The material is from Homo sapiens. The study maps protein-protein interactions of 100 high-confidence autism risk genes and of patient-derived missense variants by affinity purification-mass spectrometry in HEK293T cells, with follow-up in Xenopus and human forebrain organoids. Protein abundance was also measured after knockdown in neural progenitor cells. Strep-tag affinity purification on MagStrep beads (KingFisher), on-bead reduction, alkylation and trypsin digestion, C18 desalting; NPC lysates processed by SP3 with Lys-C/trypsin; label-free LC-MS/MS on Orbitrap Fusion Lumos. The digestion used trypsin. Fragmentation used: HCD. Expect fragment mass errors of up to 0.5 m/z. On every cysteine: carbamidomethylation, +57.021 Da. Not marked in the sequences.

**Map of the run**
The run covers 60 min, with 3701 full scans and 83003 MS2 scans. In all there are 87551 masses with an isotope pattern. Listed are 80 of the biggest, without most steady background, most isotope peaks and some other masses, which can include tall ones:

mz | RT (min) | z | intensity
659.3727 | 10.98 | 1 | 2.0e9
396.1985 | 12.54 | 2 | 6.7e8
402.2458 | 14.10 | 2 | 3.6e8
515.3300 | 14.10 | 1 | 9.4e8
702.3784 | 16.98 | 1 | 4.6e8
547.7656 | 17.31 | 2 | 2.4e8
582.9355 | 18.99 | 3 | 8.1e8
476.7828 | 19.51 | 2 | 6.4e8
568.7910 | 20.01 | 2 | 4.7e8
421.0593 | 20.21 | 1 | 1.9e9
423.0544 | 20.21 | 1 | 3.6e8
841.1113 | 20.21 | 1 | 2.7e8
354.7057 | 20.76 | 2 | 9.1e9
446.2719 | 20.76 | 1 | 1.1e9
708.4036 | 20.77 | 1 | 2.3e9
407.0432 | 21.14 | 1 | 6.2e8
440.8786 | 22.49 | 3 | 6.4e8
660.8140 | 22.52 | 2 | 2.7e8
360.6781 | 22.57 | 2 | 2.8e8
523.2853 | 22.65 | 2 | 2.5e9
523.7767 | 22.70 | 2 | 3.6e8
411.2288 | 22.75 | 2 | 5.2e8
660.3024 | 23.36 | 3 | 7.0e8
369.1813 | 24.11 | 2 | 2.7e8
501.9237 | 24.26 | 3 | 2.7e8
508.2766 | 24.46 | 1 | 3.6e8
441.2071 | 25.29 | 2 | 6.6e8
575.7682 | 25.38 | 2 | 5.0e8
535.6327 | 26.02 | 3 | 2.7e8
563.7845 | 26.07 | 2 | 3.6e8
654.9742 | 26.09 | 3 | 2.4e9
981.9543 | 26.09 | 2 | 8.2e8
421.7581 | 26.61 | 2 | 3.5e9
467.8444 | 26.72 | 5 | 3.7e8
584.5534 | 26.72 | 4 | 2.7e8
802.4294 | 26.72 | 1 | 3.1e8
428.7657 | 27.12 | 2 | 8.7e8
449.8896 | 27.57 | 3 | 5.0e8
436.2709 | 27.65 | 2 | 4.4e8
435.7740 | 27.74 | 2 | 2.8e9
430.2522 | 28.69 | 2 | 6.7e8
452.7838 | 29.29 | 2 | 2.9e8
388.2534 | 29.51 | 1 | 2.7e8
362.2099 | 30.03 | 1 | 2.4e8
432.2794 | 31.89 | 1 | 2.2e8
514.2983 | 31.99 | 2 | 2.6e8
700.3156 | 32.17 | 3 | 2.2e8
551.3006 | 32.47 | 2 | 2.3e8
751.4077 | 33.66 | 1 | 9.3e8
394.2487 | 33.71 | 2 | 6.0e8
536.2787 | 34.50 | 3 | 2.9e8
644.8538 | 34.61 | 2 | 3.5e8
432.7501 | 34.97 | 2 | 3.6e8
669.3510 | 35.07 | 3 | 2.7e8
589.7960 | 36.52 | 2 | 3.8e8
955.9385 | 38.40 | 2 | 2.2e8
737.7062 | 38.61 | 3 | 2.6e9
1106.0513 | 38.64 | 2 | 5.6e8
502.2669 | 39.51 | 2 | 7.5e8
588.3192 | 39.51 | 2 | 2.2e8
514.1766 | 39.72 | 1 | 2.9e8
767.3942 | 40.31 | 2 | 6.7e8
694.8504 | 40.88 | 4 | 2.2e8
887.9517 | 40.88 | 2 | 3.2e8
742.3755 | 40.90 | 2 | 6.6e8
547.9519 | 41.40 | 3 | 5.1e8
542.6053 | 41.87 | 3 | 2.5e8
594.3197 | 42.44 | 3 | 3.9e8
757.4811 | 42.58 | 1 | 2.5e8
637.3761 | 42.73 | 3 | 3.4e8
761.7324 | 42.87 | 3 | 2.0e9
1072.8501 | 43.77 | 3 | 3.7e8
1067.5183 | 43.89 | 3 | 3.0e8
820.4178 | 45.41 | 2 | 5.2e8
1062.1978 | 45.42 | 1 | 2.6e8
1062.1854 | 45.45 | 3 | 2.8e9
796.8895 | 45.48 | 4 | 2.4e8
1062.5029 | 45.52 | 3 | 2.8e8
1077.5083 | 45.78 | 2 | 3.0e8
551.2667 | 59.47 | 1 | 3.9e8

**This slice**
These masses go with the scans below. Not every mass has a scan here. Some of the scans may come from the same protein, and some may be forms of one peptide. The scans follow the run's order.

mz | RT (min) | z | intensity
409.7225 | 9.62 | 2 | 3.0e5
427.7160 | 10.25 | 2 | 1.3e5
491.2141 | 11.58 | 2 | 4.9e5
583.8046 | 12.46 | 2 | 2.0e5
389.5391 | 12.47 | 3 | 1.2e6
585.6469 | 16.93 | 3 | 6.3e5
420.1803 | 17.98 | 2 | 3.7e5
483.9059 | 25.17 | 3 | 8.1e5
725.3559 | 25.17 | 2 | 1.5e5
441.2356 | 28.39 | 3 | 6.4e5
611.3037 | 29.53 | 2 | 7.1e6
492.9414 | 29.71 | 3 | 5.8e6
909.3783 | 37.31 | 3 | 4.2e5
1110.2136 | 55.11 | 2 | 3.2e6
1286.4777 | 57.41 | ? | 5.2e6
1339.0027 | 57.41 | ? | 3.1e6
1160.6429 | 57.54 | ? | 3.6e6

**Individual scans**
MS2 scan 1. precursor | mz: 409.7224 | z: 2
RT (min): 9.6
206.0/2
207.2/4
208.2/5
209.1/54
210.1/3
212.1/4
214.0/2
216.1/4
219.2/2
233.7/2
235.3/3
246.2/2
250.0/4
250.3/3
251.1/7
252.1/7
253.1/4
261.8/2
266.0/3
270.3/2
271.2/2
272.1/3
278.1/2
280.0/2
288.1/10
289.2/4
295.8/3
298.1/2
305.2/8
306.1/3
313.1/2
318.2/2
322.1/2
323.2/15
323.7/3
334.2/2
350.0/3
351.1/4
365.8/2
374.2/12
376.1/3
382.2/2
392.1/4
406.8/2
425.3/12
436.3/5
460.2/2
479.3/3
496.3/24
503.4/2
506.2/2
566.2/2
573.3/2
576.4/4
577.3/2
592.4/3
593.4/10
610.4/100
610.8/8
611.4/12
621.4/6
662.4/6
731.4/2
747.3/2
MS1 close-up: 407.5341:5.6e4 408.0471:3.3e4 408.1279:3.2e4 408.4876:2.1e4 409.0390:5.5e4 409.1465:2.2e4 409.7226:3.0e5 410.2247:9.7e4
Fragment ions: y2+ (288.1), y3+ (425.3), y4+ (496.3), y5+ (610.4), y6+ (747.3), y6++ (374.2), b2+ (209.1), b3+ (323.2), y4-NH3+ (479.3), y5-H2O+ (592.4), y5-NH3+ (593.4), b3-H2O+ (305.2), b4-H2O+ (376.1)
Potential peptides: {"AHNAHLR": "near certain"}
From: Leucine zipper putative tumor suppressor 2 (LZTS2, Q9BRK4)

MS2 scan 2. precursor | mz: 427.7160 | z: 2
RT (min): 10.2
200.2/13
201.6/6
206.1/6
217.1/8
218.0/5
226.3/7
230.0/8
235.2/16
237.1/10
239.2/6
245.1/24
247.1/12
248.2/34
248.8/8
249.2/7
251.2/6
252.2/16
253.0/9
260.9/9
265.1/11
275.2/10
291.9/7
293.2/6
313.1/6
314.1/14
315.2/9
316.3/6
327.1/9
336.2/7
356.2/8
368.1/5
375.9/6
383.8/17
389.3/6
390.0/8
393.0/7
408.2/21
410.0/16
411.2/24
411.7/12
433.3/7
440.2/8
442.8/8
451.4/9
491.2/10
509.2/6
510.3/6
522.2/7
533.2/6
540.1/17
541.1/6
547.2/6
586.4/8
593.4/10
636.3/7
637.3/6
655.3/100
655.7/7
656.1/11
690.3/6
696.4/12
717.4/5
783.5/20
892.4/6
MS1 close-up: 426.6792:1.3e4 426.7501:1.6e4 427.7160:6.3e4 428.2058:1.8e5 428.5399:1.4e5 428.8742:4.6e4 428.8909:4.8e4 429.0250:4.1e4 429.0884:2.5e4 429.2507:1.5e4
Fragment ions: y2+ (248.2), y3+ (411.2), y4+ (540.1), y5+ (655.3), y6+ (783.5), b2+ (200.2), b3+ (315.2), y4-H2O+ (522.2), b6-H2O+ (690.3), y4+ 13C (541.1)
Potential peptides: {"AKDEYTK": "near certain"}
From: mRNA-decapping enzyme 1B (DCP1B, Q8IZD4)

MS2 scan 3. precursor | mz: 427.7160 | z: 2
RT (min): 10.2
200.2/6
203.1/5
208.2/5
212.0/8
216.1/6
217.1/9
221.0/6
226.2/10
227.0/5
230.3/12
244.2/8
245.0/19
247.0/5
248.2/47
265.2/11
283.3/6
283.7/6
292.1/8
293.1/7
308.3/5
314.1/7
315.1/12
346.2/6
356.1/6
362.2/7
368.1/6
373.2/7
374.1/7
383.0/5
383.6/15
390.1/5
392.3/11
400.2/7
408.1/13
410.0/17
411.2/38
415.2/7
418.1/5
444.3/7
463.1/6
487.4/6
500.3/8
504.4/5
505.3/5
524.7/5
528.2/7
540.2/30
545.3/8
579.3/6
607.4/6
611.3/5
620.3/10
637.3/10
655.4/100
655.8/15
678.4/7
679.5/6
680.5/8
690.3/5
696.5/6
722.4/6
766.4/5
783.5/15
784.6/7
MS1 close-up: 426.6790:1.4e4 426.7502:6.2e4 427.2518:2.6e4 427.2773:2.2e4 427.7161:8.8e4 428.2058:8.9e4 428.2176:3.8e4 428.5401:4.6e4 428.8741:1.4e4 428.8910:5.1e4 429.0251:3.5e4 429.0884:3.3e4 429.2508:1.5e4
The same precursor as scan 2 and at about the same time. The peaks in common include scan 2's b2+, b3+, y2+, y3+, y4+, y5+ and y6+.
Fragment ions: y2+ (248.2), y3+ (411.2), y4+ (540.2), y5+ (655.4), y6+ (783.5), y6++ (392.3), b2+ (200.2), b3+ (315.1), b4+ (444.3), b5+ (607.4), y2-H2O+ (230.3), y5-H2O+ (637.3), y6-NH3+ (766.4), b6-H2O+ (690.3), a5+ (579.3), y6+ 13C (784.6)
Potential peptides: {"AKDEYTK": "very likely"}
From: mRNA-decapping enzyme 1B (DCP1B, Q8IZD4)

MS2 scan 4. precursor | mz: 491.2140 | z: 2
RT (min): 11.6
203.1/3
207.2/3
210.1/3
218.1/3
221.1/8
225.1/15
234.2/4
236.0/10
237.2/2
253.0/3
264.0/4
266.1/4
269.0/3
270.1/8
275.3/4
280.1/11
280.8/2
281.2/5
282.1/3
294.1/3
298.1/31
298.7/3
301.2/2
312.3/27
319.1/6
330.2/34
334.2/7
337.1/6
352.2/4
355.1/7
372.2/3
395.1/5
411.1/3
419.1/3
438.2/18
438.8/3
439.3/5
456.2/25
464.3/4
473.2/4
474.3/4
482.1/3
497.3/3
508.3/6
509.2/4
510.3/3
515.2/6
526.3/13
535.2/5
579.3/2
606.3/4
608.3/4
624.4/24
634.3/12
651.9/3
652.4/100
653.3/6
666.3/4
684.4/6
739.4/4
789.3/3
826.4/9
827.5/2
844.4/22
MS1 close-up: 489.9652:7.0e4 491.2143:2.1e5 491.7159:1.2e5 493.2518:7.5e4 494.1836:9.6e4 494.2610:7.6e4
Fragment ions: y3+ (330.2), y5+ (526.3), y7+ (684.4), y8+ (844.4), b2+ (298.1), b3+ (355.1), b4+ (456.2), b6+ (652.4), b7+ (789.3), y3-H2O+ (312.3), y5-H2O+ (508.3), y7-H2O+ (666.3), y8-H2O+ (826.4), b2-H2O+ (280.1), b3-H2O+ (337.1), b4-H2O+ (438.2), b5-H2O+ (535.2), b6-H2O+ (634.3), a2+ (270.1), a6+ (624.4), b6+ 13C (653.3), y8-H2O+ 13C (827.5)
Potential peptides: {"HCGTPVHSS": "near certain"}
From: TBC1 domain family member 7 (TBC1D7, Q9P0N9)

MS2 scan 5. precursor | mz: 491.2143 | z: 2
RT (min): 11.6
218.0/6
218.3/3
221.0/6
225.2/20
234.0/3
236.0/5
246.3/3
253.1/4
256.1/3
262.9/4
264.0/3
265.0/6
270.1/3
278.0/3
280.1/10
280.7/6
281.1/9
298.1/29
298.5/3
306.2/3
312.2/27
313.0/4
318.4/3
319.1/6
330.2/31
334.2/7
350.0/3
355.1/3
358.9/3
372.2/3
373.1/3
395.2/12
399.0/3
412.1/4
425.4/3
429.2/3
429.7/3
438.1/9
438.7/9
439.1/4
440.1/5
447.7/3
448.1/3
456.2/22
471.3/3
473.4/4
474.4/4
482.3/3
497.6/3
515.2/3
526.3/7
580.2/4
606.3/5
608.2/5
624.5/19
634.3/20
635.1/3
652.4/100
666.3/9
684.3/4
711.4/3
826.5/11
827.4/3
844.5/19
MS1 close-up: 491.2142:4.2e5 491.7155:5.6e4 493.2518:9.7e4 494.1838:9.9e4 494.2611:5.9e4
The same precursor as scan 4 and at about the same time. The peaks in common include scan 4's b2+, b3+, b4+, b6+, y3+, y5+, y7+ and y8+.
Fragment ions: y3+ (330.2), y4+ (429.2), y5+ (526.3), y7+ (684.3), y8+ (844.5), b2+ (298.1), b3+ (355.1), b4+ (456.2), b6+ (652.4), b7++ (395.2), b8++ (438.7), y3-H2O+ (312.2), y7-H2O+ (666.3), y8-H2O+ (826.5), b2-H2O+ (280.1), b6-H2O+ (634.3), a2+ (270.1), y8-H2O+ 13C (827.4)
Potential peptides: {"HCGTPVHSS": "near certain"}
From: TBC1 domain family member 7 (TBC1D7, Q9P0N9)

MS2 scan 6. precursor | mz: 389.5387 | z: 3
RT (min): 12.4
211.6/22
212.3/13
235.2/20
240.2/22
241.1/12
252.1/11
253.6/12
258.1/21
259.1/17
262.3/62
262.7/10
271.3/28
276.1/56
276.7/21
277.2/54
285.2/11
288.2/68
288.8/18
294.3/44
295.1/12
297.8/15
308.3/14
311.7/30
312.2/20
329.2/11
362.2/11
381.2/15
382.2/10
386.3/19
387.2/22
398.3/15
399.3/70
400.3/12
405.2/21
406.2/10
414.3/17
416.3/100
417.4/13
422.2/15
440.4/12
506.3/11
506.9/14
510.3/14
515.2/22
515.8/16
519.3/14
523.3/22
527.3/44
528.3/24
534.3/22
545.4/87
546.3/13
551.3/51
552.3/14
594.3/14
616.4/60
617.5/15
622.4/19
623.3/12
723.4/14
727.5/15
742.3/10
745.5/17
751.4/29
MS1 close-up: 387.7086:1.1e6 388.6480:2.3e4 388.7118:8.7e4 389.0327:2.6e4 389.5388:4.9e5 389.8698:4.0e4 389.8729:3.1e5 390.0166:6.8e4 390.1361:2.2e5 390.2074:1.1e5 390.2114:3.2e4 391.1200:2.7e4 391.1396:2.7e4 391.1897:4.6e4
Fragment ions: y2+ (288.2), y3+ (416.3), y4+ (545.4), y5+ (616.4), y6+ (745.5), y8++ (515.2), b2+ (294.3), b3+ (422.2), b4+ (551.3), b4++ (276.1), b5+ (622.4), b5++ (311.7), b6+ (751.4), b7++ (440.4), y2-NH3+ (271.3), y3-H2O+ (398.3), y3-NH3+ (399.3), y3-NH3+ 13C (400.3), y3+ 13C (417.4), y4+ 13C (546.3), b4+ 13C (552.3), y5+ 13C (617.5)
Potential peptides: {"HRQEAEQLR": "near certain"}
From: Leucine zipper putative tumor suppressor 2 (LZTS2, Q9BRK4)

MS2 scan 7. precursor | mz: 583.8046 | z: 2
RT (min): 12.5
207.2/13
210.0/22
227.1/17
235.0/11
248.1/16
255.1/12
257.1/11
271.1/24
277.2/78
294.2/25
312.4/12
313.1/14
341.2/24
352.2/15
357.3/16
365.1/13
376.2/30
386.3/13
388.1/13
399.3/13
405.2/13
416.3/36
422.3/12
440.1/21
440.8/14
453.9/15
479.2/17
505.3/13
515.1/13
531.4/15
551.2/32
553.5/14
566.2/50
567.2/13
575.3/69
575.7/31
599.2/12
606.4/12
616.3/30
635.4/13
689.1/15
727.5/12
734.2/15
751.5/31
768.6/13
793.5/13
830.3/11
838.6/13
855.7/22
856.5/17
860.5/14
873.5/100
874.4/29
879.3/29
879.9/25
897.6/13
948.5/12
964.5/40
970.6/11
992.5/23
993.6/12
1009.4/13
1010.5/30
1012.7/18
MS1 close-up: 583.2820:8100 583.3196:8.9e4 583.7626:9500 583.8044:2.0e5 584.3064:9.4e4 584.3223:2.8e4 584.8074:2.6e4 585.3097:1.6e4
Same neutral mass as scan 6, at another charge and at about the same time. The peaks in common include that scan's b2+, b3+, b4+, b6+, y3+ and y5+.
Fragment ions: y3+ (416.3), y5+ (616.3), y7+ (873.5), b2+ (294.2), b3+ (422.3), b4+ (551.2), b6+ (751.5), b6++ (376.2), b7+ (879.3), b8+ (992.5), y3-NH3+ (399.3), b2-NH3+ (277.2), b3-NH3+ (405.2), parent-H2O++ (575.3), parent-NH3++ (575.7), y7+ 13C (874.4), b8+ 13C (993.6)
Potential peptides: {"HRQEAEQLR": "near certain"}
From: Leucine zipper putative tumor suppressor 2 (LZTS2, Q9BRK4)

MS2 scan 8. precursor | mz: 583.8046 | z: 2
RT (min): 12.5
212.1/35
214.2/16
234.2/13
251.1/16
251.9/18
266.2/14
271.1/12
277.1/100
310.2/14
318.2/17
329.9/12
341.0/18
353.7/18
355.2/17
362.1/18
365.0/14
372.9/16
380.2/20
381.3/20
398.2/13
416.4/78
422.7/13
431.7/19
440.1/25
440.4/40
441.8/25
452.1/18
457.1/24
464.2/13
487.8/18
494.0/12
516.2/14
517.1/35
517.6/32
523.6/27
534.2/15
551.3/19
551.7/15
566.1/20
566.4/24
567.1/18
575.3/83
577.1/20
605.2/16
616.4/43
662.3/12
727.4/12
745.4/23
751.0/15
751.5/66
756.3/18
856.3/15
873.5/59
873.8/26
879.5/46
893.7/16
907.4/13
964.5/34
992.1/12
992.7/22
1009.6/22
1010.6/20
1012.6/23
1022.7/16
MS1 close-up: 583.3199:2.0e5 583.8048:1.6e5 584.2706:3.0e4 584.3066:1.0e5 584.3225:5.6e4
The same precursor as scan 7 and at about the same time. The peaks in common include that scan's b4+, b6+, b7+, b8+, y3+, y5+ and y7+.
Fragment ions: y3+ (416.4), y5+ (616.4), y6+ (745.4), y7+ (873.5), b4+ (551.3), b6+ (751.5), b7+ (879.5), b7++ (440.4), b8+ (992.7), y8-NH3+ (1012.6), b2-NH3+ (277.1), a2+ (266.2)
Potential peptides: {"HRQEAEQLR": "near certain"}
From: Leucine zipper putative tumor suppressor 2 (LZTS2, Q9BRK4)

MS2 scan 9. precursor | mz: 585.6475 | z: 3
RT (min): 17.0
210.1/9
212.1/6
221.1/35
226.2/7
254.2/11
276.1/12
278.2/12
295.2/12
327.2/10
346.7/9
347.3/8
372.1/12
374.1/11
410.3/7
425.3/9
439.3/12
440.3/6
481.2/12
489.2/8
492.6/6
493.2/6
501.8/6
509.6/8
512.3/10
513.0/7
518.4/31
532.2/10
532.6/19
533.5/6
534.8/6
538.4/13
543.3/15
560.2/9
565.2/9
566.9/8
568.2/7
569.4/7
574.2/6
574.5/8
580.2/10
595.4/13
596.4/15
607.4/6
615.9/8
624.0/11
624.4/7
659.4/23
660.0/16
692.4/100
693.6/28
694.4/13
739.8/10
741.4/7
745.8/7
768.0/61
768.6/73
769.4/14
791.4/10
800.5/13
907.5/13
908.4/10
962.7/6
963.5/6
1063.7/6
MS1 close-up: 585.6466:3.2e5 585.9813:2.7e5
Fragment ions: y3+ (347.3), y6+ (692.4), y6++ (346.7), y11++ (595.4), y12++ (624.0), b5+ (565.2), b10++ (532.2), y8++ or b8++ (439.3), y6+ 13C (693.6)
Potential peptides: {"MNYVGQLAGQVFVTVK isolated at M+1": "long shot", "MN(deam)YVGQLAGQVFVTVK": "long shot"}
The 1 Da shift has two readings: isotope or deamidation.
From: Phosphatidate phosphatase LPIN1 (LPIN1, Q14693), if the peptide is right

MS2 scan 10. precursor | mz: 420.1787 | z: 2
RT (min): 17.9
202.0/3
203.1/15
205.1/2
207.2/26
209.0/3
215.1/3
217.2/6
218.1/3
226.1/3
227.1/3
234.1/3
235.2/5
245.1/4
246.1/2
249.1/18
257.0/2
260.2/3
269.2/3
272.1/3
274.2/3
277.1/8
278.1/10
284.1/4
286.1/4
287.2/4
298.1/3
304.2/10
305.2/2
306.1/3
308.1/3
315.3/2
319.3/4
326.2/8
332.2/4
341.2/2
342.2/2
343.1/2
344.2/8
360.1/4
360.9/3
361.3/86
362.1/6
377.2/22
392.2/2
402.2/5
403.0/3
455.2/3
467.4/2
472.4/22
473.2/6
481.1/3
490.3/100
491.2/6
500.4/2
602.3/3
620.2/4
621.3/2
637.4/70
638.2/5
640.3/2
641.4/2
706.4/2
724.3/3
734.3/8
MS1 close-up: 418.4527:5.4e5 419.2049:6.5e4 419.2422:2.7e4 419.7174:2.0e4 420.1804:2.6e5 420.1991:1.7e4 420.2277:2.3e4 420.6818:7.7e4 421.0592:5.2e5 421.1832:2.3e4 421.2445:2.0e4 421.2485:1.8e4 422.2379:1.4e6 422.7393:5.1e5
Fragment ions: y2+ (304.2), y3+ (361.3), y4+ (490.3), y5+ (637.4), y6+ (724.3), b2+ (203.1), y2-NH3+ (287.2), y3-NH3+ (344.2), y4-H2O+ (472.4), b3-H2O+ (332.2), y3+ 13C (362.1), y4+ 13C (491.2)
Potential peptides: {"DSFEGER": "near certain"}
From: Leucine zipper putative tumor suppressor 2 (LZTS2, Q9BRK4) (or a close relative)

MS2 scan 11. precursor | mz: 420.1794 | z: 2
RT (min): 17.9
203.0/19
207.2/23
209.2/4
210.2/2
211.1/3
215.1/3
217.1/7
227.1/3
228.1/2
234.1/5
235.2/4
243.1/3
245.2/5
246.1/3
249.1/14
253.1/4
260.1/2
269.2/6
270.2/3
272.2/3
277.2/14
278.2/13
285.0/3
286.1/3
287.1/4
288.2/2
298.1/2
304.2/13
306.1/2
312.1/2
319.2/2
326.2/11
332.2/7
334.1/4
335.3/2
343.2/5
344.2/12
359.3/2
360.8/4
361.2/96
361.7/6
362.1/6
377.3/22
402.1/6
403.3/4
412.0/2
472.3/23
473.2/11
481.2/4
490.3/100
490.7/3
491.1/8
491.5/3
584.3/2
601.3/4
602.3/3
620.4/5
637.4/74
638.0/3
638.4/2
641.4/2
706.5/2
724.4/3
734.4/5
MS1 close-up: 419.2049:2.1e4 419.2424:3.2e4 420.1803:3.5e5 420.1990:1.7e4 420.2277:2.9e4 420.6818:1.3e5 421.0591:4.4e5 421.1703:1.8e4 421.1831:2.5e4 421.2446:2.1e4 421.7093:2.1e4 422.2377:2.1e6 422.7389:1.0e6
Same precursor as scan 10 and at about the same time. Shared peaks include scan 10's b2+, y2+, y3+, y4+, y5+ and y6+.
Fragment ions: y2+ (304.2), y3+ (361.2), y4+ (490.3), y5+ (637.4), y6+ (724.4), b2+ (203.0), y3-H2O+ (343.2), y3-NH3+ (344.2), y4-H2O+ (472.3), b3-H2O+ (332.2)
Potential peptides: {"DSFEGER": "near certain"}
From: Leucine zipper putative tumor suppressor 2 (LZTS2, Q9BRK4) (or a close relative)

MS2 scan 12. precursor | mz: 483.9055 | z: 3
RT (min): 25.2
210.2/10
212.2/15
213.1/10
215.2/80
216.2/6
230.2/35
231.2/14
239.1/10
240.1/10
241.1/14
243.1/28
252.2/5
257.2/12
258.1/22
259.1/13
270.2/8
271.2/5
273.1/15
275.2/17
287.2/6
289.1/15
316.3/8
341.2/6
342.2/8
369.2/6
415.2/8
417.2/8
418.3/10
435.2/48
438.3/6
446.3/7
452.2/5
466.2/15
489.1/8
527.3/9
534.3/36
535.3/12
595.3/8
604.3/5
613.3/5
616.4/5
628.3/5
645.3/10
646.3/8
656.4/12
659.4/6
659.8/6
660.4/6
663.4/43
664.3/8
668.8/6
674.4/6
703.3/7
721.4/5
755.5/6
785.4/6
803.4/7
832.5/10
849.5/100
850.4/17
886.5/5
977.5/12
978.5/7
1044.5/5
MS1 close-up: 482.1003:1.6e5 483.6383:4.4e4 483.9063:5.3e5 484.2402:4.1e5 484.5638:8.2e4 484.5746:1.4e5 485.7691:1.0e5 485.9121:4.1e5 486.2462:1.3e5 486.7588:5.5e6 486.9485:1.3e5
Fragment ions: y2+ (275.2), y3+ (435.2), y4+ (534.3), y5+ (663.4), y6+ (849.5), y7+ (977.5), y9++ (604.3), y10++ (668.8), b2+ (243.1), y2-H2O+ (257.2), y2-NH3+ (258.1), y3-H2O+ (417.2), y5-H2O+ (645.3), y9-H2O++ (595.3), y10-H2O++ (659.8), a2+ (215.2), y4+ 13C (535.3), y5+ 13C (664.3), y6+ 13C (850.4), y7+ 13C (978.5)
Potential peptides: {"LEETKWEVCQK": "near certain"}
From: Leucine zipper putative tumor suppressor 2 (LZTS2, Q9BRK4) (or a close relative)

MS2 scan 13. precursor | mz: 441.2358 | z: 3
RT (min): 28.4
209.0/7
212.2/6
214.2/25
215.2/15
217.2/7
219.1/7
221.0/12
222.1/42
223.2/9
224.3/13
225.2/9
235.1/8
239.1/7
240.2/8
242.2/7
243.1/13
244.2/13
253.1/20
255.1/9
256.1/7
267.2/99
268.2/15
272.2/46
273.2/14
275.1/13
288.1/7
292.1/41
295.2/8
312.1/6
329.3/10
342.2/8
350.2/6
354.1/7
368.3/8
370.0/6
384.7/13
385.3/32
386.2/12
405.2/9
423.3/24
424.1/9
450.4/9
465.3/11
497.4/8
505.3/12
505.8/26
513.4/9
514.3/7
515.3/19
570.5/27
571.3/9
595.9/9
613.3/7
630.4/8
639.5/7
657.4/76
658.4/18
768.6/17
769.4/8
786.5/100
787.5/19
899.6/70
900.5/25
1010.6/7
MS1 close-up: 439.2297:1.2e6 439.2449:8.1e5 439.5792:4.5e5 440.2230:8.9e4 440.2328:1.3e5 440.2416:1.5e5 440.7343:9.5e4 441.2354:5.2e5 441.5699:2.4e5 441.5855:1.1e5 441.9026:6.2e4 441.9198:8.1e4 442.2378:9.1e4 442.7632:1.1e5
Fragment ions: y2+ (272.2), y3+ (385.3), y4+ (513.4), y5+ (570.5), y6+ (657.4), y6++ (329.3), y7+ (786.5), y8+ (899.6), y8++ (450.4), y10++ (595.9), b2+ (295.2), b3+ (423.3), b3++ (212.2), y6-H2O+ (639.5), y9-NH3+ (1010.6), a2+ (267.2), b3-H2O+ or b7++ (405.2), b3+ 13C (424.1), y5+ 13C (571.3), y6+ 13C (658.4), y7+ 13C (787.5), y8+ 13C (900.5)
Potential peptides: {"MYQLESGKLPR": "near certain"}
From: TBC1 domain family member 7 (TBC1D7, Q9P0N9)

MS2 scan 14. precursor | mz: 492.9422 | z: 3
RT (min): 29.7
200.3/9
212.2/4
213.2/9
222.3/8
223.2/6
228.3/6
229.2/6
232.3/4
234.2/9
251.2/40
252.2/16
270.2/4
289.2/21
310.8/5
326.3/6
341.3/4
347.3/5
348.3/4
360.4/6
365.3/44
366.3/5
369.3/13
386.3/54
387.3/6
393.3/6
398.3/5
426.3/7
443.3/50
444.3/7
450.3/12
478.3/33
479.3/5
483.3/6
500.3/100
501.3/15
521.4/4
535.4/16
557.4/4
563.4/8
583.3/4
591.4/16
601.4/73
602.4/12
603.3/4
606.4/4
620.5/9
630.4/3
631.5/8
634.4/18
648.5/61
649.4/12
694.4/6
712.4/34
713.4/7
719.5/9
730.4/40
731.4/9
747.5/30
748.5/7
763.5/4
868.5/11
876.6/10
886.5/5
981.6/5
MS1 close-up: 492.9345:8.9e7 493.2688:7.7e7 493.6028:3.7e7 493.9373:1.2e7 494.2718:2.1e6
Fragment ions: none made
Potential peptides: no reliable match

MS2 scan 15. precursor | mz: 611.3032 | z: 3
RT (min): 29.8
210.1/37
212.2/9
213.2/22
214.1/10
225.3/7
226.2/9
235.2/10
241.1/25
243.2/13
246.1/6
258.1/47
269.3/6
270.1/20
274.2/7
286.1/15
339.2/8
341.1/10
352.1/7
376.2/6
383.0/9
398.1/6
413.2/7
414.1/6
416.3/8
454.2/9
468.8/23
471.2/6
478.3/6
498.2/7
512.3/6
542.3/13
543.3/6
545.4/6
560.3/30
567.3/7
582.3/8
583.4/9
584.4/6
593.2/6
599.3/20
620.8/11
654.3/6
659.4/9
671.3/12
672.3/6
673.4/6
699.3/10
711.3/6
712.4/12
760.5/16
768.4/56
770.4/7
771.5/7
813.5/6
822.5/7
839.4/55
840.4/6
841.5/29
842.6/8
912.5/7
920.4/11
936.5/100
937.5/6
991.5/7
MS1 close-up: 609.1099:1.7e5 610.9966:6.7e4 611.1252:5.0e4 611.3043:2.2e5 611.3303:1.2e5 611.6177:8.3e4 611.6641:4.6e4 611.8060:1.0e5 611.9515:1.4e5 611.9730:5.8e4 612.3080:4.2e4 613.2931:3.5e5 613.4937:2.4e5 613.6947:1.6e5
Fragment ions: y3+ (416.3), y4+ (545.4), y6+ (760.5), y7+ (920.4), y8+ (991.5), b5+ (599.3), b6+ (712.4), b7+ (841.5), b8+ (912.5), y2-NH3+ (286.1), b2-H2O+ (210.1), b3-H2O+ (339.2), b5-NH3+ (582.3), b7+ 13C (842.6)
Potential peptides: {"ARELELEACSQELQR": "near certain"}
From: Leucine zipper putative tumor suppressor 2 (LZTS2, Q9BRK4)

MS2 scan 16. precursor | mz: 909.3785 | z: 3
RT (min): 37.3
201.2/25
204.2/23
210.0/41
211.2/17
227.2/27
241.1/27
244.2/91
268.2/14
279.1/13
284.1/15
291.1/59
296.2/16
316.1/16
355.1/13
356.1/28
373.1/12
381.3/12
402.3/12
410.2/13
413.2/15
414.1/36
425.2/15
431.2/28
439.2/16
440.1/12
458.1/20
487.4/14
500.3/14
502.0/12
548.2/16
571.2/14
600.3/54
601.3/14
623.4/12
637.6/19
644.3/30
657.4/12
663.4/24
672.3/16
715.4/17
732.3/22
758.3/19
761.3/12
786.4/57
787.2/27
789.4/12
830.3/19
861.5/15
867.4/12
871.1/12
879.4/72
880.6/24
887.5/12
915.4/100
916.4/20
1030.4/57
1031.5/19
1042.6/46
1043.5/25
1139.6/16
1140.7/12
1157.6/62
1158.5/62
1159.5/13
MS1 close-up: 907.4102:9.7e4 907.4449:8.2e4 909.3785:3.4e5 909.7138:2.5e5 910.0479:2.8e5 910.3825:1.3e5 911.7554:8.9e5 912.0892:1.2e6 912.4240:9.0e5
Fragment ions: none made
Potential peptides: not identified

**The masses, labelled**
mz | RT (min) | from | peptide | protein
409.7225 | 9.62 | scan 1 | AHNAHLR | LZTS2
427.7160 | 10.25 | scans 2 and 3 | AKDEYTK | DCP1B
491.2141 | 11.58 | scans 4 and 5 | HCGTPVHSS | TBC1D7
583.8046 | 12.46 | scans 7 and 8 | HRQEAEQLR | LZTS2
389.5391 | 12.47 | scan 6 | HRQEAEQLR | LZTS2
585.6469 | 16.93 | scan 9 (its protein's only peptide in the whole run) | MNYVGQLAGQVFVTVK isolated at M+1 (only a guess) | LPIN1, if the peptide is right (rests on one peptide)
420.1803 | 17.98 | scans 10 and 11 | DSFEGER | LZTS2 (or a close relative)
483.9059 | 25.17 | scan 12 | LEETKWEVCQK | LZTS2 (or a close relative)
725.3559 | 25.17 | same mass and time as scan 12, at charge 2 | LEETKWEVCQK | LZTS2 (or a close relative)
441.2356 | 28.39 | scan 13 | MYQLESGKLPR | TBC1D7
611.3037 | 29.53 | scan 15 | ARELELEACSQELQR | LZTS2
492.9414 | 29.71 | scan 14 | unknown | -
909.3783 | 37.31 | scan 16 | unknown | -
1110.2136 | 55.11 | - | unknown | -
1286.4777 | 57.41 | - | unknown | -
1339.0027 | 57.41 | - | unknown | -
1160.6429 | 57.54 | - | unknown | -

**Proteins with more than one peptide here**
- Scans 1, 6, 7, 8, 10, 11, 12 and 15: 5 peptides of Leucine zipper putative tumor suppressor 2 (LZTS2, Q9BRK4). These scans cover residues 115-121, 436-446, 501-524 and 594-600 of its 669 residues. 2 of the peptides could also come from a close relative.
- Scans 4, 5 and 13: 2 peptides of TBC1 domain family member 7 (TBC1D7, Q9P0N9). These scans cover residues 111-121 and 285-293 of its 293 residues.